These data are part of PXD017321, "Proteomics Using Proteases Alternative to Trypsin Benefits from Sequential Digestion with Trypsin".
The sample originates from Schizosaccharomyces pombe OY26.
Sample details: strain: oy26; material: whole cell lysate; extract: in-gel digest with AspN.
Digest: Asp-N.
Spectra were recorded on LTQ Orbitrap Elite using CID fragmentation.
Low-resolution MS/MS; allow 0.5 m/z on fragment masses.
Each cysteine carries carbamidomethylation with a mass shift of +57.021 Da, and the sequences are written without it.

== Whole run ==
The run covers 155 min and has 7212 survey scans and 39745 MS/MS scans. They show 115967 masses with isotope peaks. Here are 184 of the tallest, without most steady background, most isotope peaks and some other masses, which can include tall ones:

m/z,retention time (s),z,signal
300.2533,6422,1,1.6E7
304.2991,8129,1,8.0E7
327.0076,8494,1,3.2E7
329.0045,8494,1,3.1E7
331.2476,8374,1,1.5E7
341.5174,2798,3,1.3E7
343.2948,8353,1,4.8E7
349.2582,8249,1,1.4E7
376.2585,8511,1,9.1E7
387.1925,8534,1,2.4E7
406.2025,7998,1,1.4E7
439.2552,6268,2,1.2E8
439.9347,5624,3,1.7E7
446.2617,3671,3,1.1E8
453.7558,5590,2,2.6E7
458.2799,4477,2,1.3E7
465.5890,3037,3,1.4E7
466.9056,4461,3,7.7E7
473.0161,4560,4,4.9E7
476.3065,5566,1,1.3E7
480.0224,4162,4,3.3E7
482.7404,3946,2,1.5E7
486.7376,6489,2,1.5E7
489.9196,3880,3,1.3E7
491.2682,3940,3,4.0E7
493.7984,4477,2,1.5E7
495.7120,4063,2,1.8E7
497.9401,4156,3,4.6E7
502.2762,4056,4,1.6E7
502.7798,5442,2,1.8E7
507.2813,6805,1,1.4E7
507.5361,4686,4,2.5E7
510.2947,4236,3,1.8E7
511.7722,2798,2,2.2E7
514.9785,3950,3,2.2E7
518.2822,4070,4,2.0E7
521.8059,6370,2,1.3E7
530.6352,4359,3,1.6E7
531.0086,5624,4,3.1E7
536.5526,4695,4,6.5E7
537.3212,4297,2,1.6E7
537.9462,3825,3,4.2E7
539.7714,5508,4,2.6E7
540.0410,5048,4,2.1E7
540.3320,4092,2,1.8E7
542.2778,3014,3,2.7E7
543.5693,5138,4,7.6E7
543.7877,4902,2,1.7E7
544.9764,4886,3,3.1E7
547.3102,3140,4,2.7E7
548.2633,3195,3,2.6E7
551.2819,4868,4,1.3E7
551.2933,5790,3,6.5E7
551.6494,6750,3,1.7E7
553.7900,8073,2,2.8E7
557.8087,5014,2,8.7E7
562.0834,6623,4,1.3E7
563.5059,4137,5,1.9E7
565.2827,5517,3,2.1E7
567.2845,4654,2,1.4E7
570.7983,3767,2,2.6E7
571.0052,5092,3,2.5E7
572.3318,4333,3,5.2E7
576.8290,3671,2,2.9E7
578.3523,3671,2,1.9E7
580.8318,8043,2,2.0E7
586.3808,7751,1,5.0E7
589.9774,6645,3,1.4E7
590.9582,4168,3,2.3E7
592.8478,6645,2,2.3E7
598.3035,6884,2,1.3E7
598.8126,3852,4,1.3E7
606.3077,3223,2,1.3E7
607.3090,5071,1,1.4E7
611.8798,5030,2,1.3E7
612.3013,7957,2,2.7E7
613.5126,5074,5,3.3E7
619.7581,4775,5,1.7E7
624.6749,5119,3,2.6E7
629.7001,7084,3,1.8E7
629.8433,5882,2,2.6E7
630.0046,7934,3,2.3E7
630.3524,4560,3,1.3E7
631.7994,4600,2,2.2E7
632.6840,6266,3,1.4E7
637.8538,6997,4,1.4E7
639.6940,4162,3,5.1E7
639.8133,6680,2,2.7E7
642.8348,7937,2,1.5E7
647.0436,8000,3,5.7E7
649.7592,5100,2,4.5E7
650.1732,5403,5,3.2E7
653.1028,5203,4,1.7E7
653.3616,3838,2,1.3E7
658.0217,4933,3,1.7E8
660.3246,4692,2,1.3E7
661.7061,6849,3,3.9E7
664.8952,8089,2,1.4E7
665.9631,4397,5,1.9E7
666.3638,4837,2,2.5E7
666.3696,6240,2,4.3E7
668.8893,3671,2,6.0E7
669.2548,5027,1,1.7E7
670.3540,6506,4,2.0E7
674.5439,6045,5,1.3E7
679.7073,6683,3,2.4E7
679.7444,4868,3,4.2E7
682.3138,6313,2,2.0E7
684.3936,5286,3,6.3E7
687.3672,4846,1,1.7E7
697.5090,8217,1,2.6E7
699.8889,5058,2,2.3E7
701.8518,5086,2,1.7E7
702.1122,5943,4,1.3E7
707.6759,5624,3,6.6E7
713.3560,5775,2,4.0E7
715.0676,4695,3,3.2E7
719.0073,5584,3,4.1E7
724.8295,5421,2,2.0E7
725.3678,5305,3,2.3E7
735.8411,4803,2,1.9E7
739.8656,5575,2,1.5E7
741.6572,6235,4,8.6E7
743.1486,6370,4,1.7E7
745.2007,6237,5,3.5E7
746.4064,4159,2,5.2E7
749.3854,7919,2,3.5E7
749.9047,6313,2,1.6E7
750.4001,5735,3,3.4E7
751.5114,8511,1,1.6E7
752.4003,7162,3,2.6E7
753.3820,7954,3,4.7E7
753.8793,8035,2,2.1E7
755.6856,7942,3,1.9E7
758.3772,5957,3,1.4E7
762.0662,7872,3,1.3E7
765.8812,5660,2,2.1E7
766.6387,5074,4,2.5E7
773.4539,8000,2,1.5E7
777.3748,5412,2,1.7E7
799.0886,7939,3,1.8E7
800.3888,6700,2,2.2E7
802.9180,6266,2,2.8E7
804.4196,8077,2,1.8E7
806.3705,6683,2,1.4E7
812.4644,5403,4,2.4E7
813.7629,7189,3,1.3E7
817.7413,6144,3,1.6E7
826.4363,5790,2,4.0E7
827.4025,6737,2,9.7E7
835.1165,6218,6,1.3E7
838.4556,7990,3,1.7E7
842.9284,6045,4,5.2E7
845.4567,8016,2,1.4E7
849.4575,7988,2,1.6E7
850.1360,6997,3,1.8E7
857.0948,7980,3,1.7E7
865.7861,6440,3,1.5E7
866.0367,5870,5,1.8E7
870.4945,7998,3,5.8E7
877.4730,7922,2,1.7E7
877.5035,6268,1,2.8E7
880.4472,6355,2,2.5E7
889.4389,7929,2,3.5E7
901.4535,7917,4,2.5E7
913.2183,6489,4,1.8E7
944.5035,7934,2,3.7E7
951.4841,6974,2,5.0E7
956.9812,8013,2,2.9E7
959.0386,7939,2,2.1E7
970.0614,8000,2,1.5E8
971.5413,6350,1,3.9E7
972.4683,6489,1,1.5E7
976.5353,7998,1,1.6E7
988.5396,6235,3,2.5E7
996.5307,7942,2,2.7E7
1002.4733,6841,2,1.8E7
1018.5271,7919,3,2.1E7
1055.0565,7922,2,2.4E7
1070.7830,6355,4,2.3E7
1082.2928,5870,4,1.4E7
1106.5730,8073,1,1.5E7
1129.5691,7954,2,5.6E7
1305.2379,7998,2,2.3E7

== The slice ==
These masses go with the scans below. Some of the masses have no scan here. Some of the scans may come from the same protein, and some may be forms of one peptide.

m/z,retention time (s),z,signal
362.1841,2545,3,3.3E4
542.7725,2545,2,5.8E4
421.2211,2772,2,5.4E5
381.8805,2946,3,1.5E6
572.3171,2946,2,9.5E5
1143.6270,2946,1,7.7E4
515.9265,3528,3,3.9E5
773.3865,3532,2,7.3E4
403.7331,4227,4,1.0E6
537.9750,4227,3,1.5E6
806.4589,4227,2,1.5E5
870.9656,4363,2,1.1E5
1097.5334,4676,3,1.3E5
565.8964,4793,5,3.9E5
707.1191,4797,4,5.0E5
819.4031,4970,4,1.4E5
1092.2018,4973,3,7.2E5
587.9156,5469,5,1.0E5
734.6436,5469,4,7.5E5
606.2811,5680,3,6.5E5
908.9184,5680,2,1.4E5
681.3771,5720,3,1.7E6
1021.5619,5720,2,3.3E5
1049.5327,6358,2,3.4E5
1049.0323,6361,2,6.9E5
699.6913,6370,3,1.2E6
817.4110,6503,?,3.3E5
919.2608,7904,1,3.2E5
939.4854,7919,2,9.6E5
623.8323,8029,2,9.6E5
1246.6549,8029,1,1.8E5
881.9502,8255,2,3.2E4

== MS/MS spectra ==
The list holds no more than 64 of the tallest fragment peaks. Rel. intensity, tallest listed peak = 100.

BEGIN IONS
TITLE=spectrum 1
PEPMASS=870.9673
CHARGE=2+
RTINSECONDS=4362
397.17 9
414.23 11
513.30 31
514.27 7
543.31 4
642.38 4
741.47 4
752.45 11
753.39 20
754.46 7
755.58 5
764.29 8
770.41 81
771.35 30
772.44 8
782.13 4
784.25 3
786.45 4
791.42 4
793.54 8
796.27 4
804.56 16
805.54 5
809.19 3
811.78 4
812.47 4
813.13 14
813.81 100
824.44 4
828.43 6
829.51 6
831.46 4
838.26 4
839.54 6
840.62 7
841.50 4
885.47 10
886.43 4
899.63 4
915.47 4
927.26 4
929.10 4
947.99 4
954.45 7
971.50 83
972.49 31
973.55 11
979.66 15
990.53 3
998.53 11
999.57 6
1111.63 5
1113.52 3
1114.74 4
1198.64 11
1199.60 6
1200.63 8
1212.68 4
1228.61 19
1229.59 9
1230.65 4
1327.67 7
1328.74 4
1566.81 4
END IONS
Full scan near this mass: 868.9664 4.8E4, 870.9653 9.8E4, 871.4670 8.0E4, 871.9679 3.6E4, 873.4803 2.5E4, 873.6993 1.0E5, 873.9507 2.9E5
Peak labels: y4 414.23, y5 513.30, y6 642.38, y7 770.41, y8 885.47, y9 998.53, y10 1111.63, y11 1198.64, y14²⁺ 764.29, y15²⁺ 813.81, b5 543.31, b9 971.50, b11 1228.61, b12 1327.67, b15 1566.81, y4-NH3 397.17, y7-H2O 752.45, y7-NH3 753.39, y15-H2O²⁺ 804.56, b8-NH3 839.54, b9-NH3 954.45, a11 1200.63, y5 iso1 514.27, y7-NH3 iso1 754.46, y7 iso1 771.35, y8 iso1 886.43, b9 iso1 972.49, y9 iso1 999.57, y11 iso1 1199.60, b11 iso1 1229.59, b12 iso1 1328.74
Suggested sequence: DVATRSIIDQEVPAAR (firm, 99%)
From: Carbamoyl phosphate synthase arginine-specific large chain, mitochondrial (arg4, O94313)

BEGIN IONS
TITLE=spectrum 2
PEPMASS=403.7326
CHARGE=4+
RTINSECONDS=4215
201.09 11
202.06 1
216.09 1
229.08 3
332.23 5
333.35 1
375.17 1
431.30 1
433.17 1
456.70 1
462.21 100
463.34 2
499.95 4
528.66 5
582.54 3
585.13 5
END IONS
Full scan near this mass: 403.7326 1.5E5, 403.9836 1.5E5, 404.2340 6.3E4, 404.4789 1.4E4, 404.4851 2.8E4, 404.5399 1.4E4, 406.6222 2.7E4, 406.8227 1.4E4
Peak labels: y3 332.23, y9²⁺ 528.66, y10²⁺ 585.13, y12³⁺ 462.21, b2 229.08, b10-H2O²⁺ 582.54, a2 201.09
Suggested sequence: DLSKLGYKLYVANK (firm, 99%)
From: Carbamoyl phosphate synthase arginine-specific large chain, mitochondrial (arg4, O94313)

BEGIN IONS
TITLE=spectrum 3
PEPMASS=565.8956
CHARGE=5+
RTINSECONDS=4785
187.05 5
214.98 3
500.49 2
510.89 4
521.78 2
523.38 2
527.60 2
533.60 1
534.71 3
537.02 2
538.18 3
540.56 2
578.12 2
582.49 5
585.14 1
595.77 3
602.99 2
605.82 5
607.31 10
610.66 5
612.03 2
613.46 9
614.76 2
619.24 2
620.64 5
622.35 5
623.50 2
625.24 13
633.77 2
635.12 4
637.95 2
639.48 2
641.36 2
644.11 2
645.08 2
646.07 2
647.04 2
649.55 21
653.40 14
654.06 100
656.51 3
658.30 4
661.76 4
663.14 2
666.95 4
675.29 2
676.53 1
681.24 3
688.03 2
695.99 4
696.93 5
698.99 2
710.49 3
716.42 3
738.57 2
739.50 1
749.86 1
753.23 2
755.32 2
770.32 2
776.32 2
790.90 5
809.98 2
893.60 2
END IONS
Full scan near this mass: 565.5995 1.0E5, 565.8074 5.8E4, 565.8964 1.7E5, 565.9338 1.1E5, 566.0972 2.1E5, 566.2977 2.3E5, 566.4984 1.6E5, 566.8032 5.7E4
Peak labels: y7 641.36, y14²⁺ 696.93, b2 214.98, b7 658.30, b18³⁺ 607.31, b19³⁺ 653.40, a2 187.05, y18-NH3³⁺ or y18-H2O³⁺ 613.46
Suggested sequence: DVDAVASKGKLLVHAVSEHVENAGVHSG (firm, 98%)
From: Carbamoyl phosphate synthase arginine-specific large chain, mitochondrial (arg4, O94313)

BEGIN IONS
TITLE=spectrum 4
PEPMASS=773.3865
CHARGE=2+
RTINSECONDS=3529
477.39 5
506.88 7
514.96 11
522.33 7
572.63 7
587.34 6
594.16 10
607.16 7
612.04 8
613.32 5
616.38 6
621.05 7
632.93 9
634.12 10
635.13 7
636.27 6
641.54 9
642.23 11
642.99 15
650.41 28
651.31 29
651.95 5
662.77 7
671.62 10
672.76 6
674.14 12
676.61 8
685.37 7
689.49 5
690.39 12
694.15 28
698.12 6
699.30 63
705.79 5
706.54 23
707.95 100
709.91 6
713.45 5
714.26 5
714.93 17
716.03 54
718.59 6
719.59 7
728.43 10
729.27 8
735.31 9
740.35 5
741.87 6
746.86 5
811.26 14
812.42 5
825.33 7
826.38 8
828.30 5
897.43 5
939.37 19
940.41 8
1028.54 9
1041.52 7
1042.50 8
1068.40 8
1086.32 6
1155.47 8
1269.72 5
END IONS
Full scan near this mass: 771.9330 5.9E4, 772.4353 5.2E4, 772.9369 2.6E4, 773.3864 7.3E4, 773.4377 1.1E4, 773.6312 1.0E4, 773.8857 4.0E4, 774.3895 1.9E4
Peak labels: y5 607.16, y6 735.31, y8 1028.54, y8²⁺ 514.96, y12²⁺ 716.03, b6 674.14, b7 811.26, b8 939.37, b9 1086.32, b11²⁺ 651.31, b12²⁺ 707.95, b9-H2O 1068.40, b10-H2O 1155.47, b7 iso1 812.42, b8 iso1 940.41
Suggested sequence: DSAEDRHKFSQIL (firm, 99%)
From: Carbamoyl phosphate synthase arginine-specific large chain, mitochondrial (arg4, O94313)

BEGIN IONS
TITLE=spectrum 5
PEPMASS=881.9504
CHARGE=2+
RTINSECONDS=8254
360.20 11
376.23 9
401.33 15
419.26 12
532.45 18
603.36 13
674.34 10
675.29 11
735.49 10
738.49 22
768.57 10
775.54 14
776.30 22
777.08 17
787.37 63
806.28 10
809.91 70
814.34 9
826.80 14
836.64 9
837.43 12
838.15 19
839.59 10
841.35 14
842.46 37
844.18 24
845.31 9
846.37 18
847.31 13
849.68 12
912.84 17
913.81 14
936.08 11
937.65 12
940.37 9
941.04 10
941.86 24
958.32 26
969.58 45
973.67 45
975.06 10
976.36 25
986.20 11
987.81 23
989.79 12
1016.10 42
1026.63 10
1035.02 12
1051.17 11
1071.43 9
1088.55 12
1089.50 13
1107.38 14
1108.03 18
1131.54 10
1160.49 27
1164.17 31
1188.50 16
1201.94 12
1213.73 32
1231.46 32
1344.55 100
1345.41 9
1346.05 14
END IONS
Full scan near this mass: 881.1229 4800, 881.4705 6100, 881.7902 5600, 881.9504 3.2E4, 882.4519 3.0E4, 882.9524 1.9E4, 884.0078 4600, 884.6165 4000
Peak labels: y4 419.26, y5 532.45, y6 603.36, y7 674.34, y8 787.37, y11 1088.55, b3 376.23, b5 675.29, b6 776.30, b8 976.36, b9 1089.50, b10 1160.49, b11 1231.46, b12 1344.55, b8-H2O 958.32, b9-H2O 1071.43, b12 iso1 1345.41
Suggested sequence: DEMWLTTVLAAIGETL (firm, 99%)
From: Eukaryotic translation initiation factor 4E-1 (tif451, P78954)

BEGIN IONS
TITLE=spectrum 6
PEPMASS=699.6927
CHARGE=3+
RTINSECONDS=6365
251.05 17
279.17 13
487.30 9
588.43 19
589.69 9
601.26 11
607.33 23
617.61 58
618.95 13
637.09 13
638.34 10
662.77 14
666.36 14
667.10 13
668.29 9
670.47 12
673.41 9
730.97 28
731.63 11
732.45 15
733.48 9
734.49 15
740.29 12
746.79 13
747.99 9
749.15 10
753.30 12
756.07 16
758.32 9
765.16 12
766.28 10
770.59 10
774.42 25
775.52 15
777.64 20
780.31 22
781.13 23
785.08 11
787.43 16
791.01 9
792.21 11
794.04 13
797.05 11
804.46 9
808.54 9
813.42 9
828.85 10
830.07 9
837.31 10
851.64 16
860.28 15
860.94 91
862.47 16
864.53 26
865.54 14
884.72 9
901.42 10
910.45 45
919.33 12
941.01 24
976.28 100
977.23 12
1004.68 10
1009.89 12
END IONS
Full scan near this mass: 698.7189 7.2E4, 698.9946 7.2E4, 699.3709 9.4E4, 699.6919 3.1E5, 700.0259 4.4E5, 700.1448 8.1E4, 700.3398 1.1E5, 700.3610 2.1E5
Peak labels: y5 487.30, y6 588.43, y7 774.42, y11²⁺ 617.61, y12²⁺ 667.10, y13²⁺ 730.97, y15²⁺ 860.94, y16²⁺ 910.45, b2 279.17, b7 864.53, b10²⁺ 618.95, b16²⁺ 976.28, b17²⁺ 1004.68, y7 iso1 775.52, b7 iso1 865.54
Suggested sequence: DYVCVKVPQFSWTRLAGA (firm, 99%)
From: Carbamoyl phosphate synthase arginine-specific large chain, mitochondrial (arg4, O94313)

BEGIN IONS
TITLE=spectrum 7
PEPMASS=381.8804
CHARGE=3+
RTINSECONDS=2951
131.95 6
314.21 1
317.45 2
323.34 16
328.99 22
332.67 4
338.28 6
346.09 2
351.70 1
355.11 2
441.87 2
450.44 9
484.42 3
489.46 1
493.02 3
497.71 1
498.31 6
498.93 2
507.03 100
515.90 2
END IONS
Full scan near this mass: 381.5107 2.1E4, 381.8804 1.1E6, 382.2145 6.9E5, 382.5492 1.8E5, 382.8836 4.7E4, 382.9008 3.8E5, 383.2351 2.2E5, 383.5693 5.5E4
Peak labels: y1 131.95, b7²⁺ 450.44, b8²⁺ 507.03, y3-H2O 355.11
Suggested sequence: DRHKFSQIL (good, 85%)
From: Carbamoyl phosphate synthase arginine-specific large chain, mitochondrial (arg4, O94313)

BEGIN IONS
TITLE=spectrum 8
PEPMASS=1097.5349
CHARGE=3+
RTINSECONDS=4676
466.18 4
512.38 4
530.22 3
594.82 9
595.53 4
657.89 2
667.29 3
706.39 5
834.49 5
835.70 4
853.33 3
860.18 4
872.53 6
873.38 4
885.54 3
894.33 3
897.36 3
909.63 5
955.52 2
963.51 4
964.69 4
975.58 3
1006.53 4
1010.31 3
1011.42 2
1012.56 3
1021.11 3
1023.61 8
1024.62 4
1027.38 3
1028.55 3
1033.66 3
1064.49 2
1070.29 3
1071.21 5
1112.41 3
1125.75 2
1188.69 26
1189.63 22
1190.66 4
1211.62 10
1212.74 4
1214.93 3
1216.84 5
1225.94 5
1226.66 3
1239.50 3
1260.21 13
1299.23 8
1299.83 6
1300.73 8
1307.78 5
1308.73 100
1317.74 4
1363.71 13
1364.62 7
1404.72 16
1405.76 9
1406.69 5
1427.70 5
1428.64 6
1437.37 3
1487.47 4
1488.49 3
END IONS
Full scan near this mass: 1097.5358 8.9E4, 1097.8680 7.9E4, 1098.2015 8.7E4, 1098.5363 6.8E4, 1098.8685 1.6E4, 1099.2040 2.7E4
Peak labels: y6 706.39, y7 834.49, y8 963.51, y10 1188.69, y10²⁺ 594.82, y11 1317.74, y12 1404.72, y15²⁺ 860.18, y26²⁺ 1487.47, b15²⁺ 894.33, y11-NH3 1300.73, y23-H2O²⁺ 1299.23, b7-NH3 853.33, y10 iso1 1189.63, y12 iso1 1405.76
Suggested sequence: [+42.0106]-M[+15.9949]QTEQPPKESQTENTVSEPQEKALRTVF (good, 90%)
From: Eukaryotic translation initiation factor 4E-1 (tif451, P78954)

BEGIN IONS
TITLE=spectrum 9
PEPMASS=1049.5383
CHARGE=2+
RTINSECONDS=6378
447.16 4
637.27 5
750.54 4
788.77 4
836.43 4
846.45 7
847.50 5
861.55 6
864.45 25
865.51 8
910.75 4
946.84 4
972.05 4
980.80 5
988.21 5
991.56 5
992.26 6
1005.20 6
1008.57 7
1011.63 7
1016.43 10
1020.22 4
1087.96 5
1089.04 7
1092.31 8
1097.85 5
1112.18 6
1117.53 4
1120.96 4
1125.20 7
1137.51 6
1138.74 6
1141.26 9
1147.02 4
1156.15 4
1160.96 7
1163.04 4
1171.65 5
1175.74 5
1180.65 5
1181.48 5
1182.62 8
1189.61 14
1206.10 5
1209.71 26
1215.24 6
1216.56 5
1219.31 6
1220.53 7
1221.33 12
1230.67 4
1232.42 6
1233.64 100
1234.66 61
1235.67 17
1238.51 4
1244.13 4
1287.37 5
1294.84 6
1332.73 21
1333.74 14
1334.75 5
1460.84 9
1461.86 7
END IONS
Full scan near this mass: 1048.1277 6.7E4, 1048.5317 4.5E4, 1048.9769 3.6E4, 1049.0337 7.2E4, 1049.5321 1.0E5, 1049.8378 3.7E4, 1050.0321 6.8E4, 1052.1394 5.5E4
Peak labels: y8 861.55, y9 1008.57, y11 1233.64, y12 1332.73, y13 1460.84, b5 637.27, b7 864.45, y11-NH3 1216.56, b7-H2O 846.45, a7 836.43, b7 iso1 865.51, y11 iso1 1234.66, y12 iso1 1333.74, y13 iso1 1461.86
Suggested sequence: DYVCVKVPQFSWTRLAGA picked at isotope +1 (good, 85%)
From: Carbamoyl phosphate synthase arginine-specific large chain, mitochondrial (arg4, O94313)

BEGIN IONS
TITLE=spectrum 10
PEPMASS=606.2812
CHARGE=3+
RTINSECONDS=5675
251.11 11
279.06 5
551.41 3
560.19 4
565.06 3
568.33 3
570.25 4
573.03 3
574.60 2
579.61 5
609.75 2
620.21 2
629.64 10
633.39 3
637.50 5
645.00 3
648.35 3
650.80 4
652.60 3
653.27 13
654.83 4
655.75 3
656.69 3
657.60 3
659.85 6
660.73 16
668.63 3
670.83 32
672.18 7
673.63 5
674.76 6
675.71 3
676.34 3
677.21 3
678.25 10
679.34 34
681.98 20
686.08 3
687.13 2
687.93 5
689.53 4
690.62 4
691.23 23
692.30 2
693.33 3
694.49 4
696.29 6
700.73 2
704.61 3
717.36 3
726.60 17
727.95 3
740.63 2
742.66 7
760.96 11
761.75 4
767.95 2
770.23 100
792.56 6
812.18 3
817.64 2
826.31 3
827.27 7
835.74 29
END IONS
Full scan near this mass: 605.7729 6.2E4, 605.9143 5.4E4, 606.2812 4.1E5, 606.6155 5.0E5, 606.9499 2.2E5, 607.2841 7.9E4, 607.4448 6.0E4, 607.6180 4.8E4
Peak labels: y4 560.19, y10²⁺ 653.27, y11²⁺ 726.60, y12²⁺ 770.23, b2 279.06, b10²⁺ 629.64, b11²⁺ 678.25, b13²⁺ 835.74, y12-H2O²⁺ 760.96, a2 251.11
Suggested sequence: DYSFFREGVRPEWE (firm, 99%)
From: Eukaryotic translation initiation factor 4E-1 (tif451, P78954)

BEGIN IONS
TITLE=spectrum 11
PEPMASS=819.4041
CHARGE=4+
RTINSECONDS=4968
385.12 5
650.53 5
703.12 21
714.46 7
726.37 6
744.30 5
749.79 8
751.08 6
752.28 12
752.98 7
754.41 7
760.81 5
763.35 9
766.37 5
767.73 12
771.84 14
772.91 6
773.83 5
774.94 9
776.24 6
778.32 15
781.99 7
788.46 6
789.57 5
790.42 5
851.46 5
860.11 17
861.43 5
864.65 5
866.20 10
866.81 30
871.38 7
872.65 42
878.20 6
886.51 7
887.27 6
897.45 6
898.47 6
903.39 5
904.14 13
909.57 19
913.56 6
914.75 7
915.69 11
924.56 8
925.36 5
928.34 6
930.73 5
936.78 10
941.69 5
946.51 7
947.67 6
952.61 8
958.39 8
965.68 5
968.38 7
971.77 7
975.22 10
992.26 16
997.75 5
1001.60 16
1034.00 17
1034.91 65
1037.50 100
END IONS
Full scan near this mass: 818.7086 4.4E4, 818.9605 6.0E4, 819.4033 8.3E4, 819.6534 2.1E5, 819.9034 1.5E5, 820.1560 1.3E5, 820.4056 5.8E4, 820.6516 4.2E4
Peak labels: y12²⁺ 703.12, y15²⁺ 860.11, y16²⁺ 924.56, y17²⁺ 975.22, y23³⁺ 872.65, y25³⁺ 958.39, b15²⁺ 886.51, b27³⁺ 1037.50, b3-H2O 385.12, y27³⁺ or b18-H2O²⁺ 1034.91
Suggested sequence: [+42.0106]-MQTEQPPKESQTENTVSEPQEKALRTVF (good, 90%)
From: Eukaryotic translation initiation factor 4E-1 (tif451, P78954)

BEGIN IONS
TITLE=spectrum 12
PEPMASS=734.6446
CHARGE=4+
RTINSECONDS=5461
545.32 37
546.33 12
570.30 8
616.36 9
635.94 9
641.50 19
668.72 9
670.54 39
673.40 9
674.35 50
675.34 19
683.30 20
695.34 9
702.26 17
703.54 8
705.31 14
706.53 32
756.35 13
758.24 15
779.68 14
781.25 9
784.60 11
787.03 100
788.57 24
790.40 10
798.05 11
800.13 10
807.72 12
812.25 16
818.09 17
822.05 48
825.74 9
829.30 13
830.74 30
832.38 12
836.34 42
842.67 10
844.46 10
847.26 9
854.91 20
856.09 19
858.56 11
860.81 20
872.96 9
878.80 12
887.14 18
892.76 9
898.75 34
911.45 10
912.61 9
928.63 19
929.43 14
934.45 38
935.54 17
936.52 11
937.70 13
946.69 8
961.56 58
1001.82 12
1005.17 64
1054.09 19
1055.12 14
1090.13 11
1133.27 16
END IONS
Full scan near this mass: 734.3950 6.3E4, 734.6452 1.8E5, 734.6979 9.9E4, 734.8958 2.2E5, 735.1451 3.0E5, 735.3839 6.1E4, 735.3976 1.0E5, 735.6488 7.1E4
Peak labels: y5 545.32, y6 674.35, y8 934.45, y19²⁺ 1054.09, y21²⁺ 1133.27, b7 758.24, b8 829.30, b16²⁺ 830.74, b17²⁺ 887.14, b18²⁺ 937.70, b19²⁺ 1001.82, b9-NH3 911.45, b9 or b18-H2O²⁺ 928.63, y5 iso1 546.33, y6 iso1 675.34, y8 iso1 935.54
Suggested sequence: DKLENASAVSPDHPVVITKFIEGAREL (firm, 99%)
From: Carbamoyl phosphate synthase arginine-specific large chain, mitochondrial (arg4, O94313)

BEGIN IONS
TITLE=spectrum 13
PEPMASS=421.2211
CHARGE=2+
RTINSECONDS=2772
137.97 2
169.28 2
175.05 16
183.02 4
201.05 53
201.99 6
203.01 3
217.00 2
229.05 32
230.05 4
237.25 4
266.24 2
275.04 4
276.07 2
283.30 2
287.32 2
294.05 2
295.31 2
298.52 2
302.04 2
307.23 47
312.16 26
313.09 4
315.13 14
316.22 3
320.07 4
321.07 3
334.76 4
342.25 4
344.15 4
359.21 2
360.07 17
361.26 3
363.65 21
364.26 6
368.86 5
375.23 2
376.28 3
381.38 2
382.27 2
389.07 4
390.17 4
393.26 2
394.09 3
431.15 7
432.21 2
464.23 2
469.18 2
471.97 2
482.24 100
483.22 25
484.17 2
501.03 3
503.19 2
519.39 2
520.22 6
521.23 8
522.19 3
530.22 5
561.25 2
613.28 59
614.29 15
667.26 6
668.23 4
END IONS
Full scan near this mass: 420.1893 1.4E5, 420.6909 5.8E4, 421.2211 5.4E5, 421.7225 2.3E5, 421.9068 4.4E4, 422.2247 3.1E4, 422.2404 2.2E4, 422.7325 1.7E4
Peak labels: y1 175.05, y2 312.16, y4 482.24, y5 613.28, y5²⁺ 307.23, y6²⁺ 363.65, b2 229.05, b3 360.07, b4 431.15, b5 530.22, b6 667.26, a2 201.05, b3 iso1 361.26, b4 iso1 432.21, y4 iso1 483.22, y5 iso1 614.29
Suggested sequence: DLMAVHR (firm, 99%)
From: Carbamoyl phosphate synthase arginine-specific large chain, mitochondrial (arg4, O94313)

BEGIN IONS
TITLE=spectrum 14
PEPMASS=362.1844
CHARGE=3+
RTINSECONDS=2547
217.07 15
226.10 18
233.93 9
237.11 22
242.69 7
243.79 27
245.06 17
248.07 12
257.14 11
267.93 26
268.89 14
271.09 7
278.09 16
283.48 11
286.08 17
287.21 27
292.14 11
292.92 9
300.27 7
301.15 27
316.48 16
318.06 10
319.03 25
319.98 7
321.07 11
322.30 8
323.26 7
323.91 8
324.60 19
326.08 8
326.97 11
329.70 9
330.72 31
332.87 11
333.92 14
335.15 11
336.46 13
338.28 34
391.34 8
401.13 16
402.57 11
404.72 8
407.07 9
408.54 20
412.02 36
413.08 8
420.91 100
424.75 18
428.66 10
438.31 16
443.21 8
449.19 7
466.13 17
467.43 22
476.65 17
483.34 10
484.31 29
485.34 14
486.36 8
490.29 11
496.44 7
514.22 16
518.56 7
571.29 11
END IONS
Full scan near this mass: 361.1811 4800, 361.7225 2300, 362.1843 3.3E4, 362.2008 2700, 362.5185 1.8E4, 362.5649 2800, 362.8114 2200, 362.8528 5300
Peak labels: y2 257.14, y4 484.31, y4²⁺ 242.69, y5 571.29, y5²⁺ 286.08, y7²⁺ 420.91, b2 245.06, b3 401.13, b4 514.22, b5²⁺ 301.15, b8²⁺ 483.34, a2 217.07
Suggested sequence: DERLSQVHT (firm, 99%)
From: 5'-AMP-activated protein kinase subunit beta (amk2, P78789)

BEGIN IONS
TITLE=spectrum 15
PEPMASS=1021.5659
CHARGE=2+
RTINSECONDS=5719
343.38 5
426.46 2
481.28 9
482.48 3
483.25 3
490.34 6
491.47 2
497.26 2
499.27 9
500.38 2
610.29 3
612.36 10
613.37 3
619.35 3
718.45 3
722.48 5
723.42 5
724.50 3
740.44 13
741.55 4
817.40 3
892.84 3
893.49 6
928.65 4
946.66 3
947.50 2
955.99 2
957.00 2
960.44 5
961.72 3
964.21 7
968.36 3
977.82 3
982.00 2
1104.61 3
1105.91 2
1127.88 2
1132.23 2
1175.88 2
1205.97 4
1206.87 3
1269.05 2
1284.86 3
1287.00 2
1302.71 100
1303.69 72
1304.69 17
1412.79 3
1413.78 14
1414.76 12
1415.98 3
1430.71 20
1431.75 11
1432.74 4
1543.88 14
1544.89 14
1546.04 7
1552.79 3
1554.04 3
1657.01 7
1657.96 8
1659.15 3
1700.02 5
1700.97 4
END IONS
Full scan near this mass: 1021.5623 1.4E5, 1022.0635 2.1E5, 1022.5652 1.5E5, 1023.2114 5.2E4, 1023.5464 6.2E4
Peak labels: y3 343.38, y4 490.34, y5 619.35, y6 718.45, y7 817.40, y8 946.66, y10 1104.61, y12 1302.71, y13 1430.71, y14 1543.88, y15 1657.01, y18²⁺ 964.21, b5 499.27, b6 612.36, b7 740.44, b15 1552.79, b16 1700.02, y12-H2O 1284.86, y13-H2O 1412.79, y13-NH3 1413.78, b5-H2O 481.28, b7-H2O 722.48, b7-NH3 723.42, b5-H2O iso1 482.48, y4 iso1 491.47, b5 iso1 500.38, b6 iso1 613.37, b7-NH3 iso1 724.50, b7 iso1 741.55, y12 iso1 1303.69, y13-NH3 iso1 1414.76, y13 iso1 1431.75, y14 iso1 1544.89, y15 iso1 1657.96, b16 iso1 1700.97
Suggested sequence: DAAKLLQPTSAEVVEFPVK (firm, 99%)
From: Carbamoyl phosphate synthase arginine-specific large chain, mitochondrial (arg4, O94313)

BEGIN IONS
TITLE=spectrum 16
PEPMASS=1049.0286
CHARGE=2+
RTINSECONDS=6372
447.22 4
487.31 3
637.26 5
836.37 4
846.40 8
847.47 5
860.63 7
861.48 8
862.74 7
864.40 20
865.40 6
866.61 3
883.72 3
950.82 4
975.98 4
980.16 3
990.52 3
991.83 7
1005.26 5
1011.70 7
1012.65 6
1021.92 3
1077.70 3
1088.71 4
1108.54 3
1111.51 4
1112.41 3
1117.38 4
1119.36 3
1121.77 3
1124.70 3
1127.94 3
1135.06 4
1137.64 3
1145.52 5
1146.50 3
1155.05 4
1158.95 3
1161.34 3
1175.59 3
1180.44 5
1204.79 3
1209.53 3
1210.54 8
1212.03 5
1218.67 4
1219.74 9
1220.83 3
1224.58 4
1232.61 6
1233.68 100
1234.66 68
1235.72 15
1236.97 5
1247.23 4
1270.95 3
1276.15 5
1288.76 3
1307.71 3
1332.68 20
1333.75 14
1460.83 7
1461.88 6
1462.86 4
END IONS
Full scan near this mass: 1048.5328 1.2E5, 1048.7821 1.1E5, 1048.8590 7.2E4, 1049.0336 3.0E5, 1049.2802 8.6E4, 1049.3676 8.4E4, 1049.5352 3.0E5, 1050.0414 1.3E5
Peak labels: y5 487.31, y8 861.48, y11 1233.68, y12 1332.68, y13 1460.83, b5 637.26, b7 864.40, y9-H2O 990.52, b7-H2O 846.40, b10-H2O 1218.67, b10-NH3 1219.74, a7 836.37, b7 iso1 865.40, b10-NH3 iso1 1220.83, y11 iso1 1234.66, y12 iso1 1333.75, y13 iso1 1461.88
Suggested sequence: DYVCVKVPQFSWTRLAGA (firm, 99%)
From: Carbamoyl phosphate synthase arginine-specific large chain, mitochondrial (arg4, O94313)

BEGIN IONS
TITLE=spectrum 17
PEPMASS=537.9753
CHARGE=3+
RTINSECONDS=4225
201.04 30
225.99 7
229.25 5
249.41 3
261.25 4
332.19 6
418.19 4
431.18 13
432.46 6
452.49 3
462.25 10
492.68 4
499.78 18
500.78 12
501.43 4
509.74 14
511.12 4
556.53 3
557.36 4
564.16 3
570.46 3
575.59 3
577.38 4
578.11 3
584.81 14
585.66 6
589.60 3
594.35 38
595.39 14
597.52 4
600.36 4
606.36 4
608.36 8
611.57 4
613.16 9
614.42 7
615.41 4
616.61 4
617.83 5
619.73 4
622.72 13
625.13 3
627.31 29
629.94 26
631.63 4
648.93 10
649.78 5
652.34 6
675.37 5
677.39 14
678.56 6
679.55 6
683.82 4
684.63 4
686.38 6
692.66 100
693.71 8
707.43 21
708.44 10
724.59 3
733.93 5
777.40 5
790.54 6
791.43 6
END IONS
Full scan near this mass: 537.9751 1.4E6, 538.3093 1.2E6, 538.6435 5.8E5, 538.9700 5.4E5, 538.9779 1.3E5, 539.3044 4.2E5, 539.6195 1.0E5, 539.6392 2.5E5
Same neutral mass as scan 2, at another charge and at about the same time. Recurring here: scan 2's b2, y3, y10²⁺ and y12³⁺.
Peak labels: y2 261.25, y3 332.19, y4 431.18, y5 594.35, y6 707.43, y10²⁺ 584.81, y11²⁺ 648.93, y12²⁺ 692.66, y12³⁺ 462.25, b2 229.25, b5 557.36, b6 614.42, b7 777.40, b9²⁺ 509.74, a2 201.04, y8²⁺ or y13³⁺ 499.78, y5 iso1 595.39, y6 iso1 708.44
Suggested sequence: DLSKLGYKLYVANK (firm, 99%)
From: Carbamoyl phosphate synthase arginine-specific large chain, mitochondrial (arg4, O94313)

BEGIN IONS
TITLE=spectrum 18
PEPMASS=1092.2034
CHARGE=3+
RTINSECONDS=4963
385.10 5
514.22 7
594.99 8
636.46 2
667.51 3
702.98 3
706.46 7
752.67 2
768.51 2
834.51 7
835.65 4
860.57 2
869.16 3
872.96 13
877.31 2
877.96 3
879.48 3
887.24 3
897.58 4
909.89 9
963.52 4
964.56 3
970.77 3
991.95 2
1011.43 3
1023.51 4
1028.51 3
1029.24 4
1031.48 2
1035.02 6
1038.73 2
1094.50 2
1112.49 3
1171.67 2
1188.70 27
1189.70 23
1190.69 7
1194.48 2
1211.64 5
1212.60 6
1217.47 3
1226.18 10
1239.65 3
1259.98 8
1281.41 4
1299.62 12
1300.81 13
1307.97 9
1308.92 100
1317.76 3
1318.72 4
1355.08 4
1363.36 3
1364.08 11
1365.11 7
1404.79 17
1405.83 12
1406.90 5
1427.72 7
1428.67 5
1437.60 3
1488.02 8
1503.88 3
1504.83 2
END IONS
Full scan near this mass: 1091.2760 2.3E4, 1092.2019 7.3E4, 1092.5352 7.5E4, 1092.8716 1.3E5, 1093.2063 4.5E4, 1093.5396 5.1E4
Relative to scan 8, this peptide measures about 15.99 Da lighter. Recurring here: that scan's y6, y7, y8, y10, y10²⁺, y11 and y12.
Peak labels: y6 706.46, y7 834.51, y8 963.52, y10 1188.70, y10²⁺ 594.99, y11 1317.76, y12 1404.79, y12²⁺ 702.98, y13 1503.88, y23²⁺ 1307.97, b12 1427.72, y10-NH3 1171.67, y11-NH3 1300.81, b4-H2O 514.22, b9-NH3 1094.50, y7 iso1 835.65, y10 iso1 1189.70, y12 iso1 1405.83, b12 iso1 1428.67, y13 iso1 1504.83
Suggested sequence: [+42.0106]-MQTEQPPKESQTENTVSEPQEKALRTVF (good, 90%)
From: Eukaryotic translation initiation factor 4E-1 (tif451, P78954)

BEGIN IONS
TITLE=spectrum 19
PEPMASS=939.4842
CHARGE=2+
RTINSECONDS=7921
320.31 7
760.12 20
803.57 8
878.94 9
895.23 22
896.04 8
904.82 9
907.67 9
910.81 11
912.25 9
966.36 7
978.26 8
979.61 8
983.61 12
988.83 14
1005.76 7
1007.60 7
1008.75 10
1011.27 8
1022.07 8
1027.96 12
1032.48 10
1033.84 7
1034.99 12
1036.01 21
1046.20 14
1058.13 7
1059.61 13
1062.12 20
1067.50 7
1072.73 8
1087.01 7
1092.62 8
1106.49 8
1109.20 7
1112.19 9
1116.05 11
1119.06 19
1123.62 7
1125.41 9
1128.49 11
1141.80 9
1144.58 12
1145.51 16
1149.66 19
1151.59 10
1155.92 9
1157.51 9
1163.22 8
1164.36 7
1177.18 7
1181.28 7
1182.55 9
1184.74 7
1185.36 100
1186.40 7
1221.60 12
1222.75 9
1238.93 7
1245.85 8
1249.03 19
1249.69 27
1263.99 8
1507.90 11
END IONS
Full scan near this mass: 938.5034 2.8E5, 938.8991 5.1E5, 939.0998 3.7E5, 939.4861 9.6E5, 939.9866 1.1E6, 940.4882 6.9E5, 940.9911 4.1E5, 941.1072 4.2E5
Peak labels: y10 1221.60, y13²⁺ 760.12, b12 1507.90, b15²⁺ 895.23, b9-H2O 1144.58, b9-NH3 1145.51, y10 iso1 1222.75
Suggested sequence: DMLPSIYWRTPFPALA (good, 90%)
From: 60S ribosomal export protein nmd3 (nmd3, Q09817)

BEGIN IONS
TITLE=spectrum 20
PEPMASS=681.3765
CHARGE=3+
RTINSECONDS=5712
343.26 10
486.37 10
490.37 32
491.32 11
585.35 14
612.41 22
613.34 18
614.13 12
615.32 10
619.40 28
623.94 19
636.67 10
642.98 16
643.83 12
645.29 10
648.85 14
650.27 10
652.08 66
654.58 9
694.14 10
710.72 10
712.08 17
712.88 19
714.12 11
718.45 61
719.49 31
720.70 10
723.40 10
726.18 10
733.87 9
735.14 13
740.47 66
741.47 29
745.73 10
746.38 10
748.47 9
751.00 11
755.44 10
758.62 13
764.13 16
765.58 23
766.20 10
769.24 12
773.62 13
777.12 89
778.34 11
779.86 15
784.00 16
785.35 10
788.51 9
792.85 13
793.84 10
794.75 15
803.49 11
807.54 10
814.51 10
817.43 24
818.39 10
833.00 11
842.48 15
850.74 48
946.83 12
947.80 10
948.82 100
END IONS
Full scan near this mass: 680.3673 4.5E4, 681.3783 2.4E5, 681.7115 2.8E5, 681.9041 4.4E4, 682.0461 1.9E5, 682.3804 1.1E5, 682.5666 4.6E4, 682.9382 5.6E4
Same neutral mass as scan 15, at another charge and at about the same time. Shared peaks include that scan's b6, b7, y3, y4, y5, y6 and y7.
Peak labels: y3 343.26, y4 490.37, y5 619.40, y6 718.45, y7 817.43, y12²⁺ 652.08, b6 612.41, b7 740.47, b15²⁺ 777.12, b16²⁺ 850.74, b18²⁺ 948.82, b7-NH3 723.40, y4 iso1 491.32, y6 iso1 719.49, b7 iso1 741.47, y7 iso1 818.39
Suggested sequence: DAAKLLQPTSAEVVEFPVK (firm, 99%)
From: Carbamoyl phosphate synthase arginine-specific large chain, mitochondrial (arg4, O94313)

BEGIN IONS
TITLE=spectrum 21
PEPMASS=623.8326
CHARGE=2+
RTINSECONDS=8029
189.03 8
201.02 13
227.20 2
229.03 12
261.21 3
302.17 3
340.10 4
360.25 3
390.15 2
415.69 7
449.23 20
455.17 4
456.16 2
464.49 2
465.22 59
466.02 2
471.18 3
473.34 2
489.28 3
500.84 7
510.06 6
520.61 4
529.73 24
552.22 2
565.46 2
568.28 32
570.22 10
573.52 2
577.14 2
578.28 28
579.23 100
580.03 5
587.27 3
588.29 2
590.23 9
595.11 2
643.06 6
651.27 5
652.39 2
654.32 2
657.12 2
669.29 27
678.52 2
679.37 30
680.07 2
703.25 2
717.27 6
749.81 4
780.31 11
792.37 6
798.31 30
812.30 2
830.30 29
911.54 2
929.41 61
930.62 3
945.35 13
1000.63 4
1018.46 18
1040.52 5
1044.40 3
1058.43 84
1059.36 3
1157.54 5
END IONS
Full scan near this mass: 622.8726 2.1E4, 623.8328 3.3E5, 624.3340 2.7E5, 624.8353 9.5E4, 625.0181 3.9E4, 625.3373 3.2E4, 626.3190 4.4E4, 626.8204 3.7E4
Peak labels: y2 189.03, y3 302.17, y4 449.23, y5 578.28, y6 679.37, y7 792.37, y9 1018.46, b2 229.03, b4 455.17, b5 568.28, b6 669.29, b7 798.31, b8 945.35, b9 1058.43, b10 1157.54, b6-H2O 651.27, b7-H2O 780.31, b9-H2O 1040.52, a2 201.02, b4 iso1 456.16, b6-H2O iso1 652.39, b9 iso1 1059.36
Suggested sequence: DIPELTEFIVA (firm, 99%)
From: 60S ribosomal export protein nmd3 (nmd3, Q09817)

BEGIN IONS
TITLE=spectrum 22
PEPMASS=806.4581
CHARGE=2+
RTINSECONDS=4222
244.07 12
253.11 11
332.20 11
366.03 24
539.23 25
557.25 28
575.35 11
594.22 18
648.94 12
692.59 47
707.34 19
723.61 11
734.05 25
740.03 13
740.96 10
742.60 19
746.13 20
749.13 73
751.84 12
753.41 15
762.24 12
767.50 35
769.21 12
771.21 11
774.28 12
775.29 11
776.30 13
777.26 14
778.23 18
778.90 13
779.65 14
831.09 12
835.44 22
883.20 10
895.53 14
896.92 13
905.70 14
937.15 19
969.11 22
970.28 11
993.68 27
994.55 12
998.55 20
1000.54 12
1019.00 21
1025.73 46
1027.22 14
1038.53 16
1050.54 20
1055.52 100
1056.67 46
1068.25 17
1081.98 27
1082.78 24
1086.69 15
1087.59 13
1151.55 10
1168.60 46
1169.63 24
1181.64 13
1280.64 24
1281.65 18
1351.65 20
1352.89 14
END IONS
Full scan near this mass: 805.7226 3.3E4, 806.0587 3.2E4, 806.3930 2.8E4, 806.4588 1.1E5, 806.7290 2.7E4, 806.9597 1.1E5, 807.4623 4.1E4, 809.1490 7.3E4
The same neutral mass as scan 17, in a different charge state and at about the same time. Recurring here: that scan's b5, b7, y3, y5, y6, y11²⁺ and y12²⁺.
Peak labels: y3 332.20, y5 594.22, y6 707.34, y7 835.44, y8 998.55, y9 1055.52, y10 1168.60, y11²⁺ 648.94, y12²⁺ 692.59, y13²⁺ 749.13, b5 557.25, b7 777.26, b10 1181.64, b11 1280.64, b12 1351.65, y2-NH3 244.07, y9-NH3 1038.53, y10-NH3 1151.55, b5-H2O 539.23, b9-H2O 1000.54, y9 iso1 1056.67, y10 iso1 1169.63, b11 iso1 1281.65
Suggested sequence: DLSKLGYKLYVANK (firm, 99%)
From: Carbamoyl phosphate synthase arginine-specific large chain, mitochondrial (arg4, O94313)

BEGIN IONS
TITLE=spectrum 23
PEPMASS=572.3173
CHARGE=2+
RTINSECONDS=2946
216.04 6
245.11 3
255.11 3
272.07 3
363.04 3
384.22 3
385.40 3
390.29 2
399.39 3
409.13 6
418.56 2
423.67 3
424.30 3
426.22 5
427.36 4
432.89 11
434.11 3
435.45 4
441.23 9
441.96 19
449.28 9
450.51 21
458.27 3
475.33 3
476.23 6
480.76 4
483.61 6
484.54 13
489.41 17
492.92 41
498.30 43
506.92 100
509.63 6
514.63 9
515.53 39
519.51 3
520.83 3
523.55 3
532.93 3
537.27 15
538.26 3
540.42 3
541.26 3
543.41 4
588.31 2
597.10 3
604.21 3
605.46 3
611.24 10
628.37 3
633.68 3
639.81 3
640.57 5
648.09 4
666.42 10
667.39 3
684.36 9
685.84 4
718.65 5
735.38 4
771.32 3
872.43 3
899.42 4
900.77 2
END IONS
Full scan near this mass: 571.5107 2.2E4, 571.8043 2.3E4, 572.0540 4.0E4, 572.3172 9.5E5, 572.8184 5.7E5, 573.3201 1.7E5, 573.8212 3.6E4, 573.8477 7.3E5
Compared with scan 4, this peptide measures about 402.14 Da lighter. Recurring here: that scan's y6 and y8²⁺. Shifted by that mass, divided by the ion's charge: scan 4's b6 to 272.07 (b2 here), b7 to 409.13 (b3 here), b8 to 537.27 (b4 here), b9 to 684.36 (b5 here), b11²⁺ to 450.51 (b7²⁺ here).
Peak labels: y2 245.11, y6 735.38, y7 872.43, y8²⁺ 514.63, b2 272.07, b3 409.13, b4 537.27, b5 684.36, b6 771.32, b7 899.42, b7²⁺ 450.51, b8²⁺ 506.92, b2-NH3 255.11, b5-H2O 666.42, b4 iso1 538.26
Suggested sequence: DRHKFSQIL (firm, 99%)
From: Carbamoyl phosphate synthase arginine-specific large chain, mitochondrial (arg4, O94313)

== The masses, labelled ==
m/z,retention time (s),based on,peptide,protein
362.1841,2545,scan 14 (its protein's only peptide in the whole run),DERLSQVHT,amk2 (rests on one peptide)
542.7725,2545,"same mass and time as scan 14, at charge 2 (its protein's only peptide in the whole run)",DERLSQVHT,amk2 (rests on one peptide)
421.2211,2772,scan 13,DLMAVHR,arg4
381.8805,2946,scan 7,DRHKFSQIL,arg4
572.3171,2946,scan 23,DRHKFSQIL,arg4
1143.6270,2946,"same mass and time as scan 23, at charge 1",DRHKFSQIL,arg4
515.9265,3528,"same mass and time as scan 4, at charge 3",DSAEDRHKFSQIL,arg4
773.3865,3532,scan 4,DSAEDRHKFSQIL,arg4
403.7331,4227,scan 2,DLSKLGYKLYVANK,arg4
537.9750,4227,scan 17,DLSKLGYKLYVANK,arg4
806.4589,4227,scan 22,DLSKLGYKLYVANK,arg4
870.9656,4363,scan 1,DVATRSIIDQEVPAAR,arg4
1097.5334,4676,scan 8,[+42.0106]-M[+15.9949]QTEQPPKESQTENTVSEPQEKALRTVF,tif451
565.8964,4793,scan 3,DVDAVASKGKLLVHAVSEHVENAGVHSG,arg4
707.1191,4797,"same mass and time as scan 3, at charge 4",DVDAVASKGKLLVHAVSEHVENAGVHSG,arg4
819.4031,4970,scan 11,[+42.0106]-MQTEQPPKESQTENTVSEPQEKALRTVF,tif451
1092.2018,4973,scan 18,[+42.0106]-MQTEQPPKESQTENTVSEPQEKALRTVF,tif451
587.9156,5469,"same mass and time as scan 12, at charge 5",DKLENASAVSPDHPVVITKFIEGAREL,arg4
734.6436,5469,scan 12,DKLENASAVSPDHPVVITKFIEGAREL,arg4
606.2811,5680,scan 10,DYSFFREGVRPEWE,tif451
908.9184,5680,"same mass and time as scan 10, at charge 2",DYSFFREGVRPEWE,tif451
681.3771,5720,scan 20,DAAKLLQPTSAEVVEFPVK,arg4
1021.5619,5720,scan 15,DAAKLLQPTSAEVVEFPVK,arg4
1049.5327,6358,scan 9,DYVCVKVPQFSWTRLAGA picked at isotope +1,arg4
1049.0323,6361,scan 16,DYVCVKVPQFSWTRLAGA,arg4
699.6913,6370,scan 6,DYVCVKVPQFSWTRLAGA,arg4
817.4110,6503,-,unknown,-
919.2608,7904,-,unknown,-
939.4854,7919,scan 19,DMLPSIYWRTPFPALA,nmd3
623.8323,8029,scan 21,DIPELTEFIVA,nmd3
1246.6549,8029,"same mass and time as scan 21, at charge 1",DIPELTEFIVA,nmd3
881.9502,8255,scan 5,DEMWLTTVLAAIGETL,tif451

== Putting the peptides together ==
- Scans 1, 2, 3, 4, 6, 7, 9, 12, 13, 15, 16, 17, 20, 22 and 23: 9 peptides of Carbamoyl phosphate synthase arginine-specific large chain, mitochondrial (arg4, O94313). These scans cover residues 739-751, 805-859, 939-979 and 1038-1070 of its 1160 residues.
- Scans 5, 8, 10, 11 and 18: 3 peptides of Eukaryotic translation initiation factor 4E-1 (tif451, P78954). These scans cover residues 1-28, 92-105 and 128-143 of its 218 residues.
- Scans 19 and 21: 2 peptides of 60S ribosomal export protein nmd3 (nmd3, Q09817). These scans cover residues 299-325 of its 498 residues.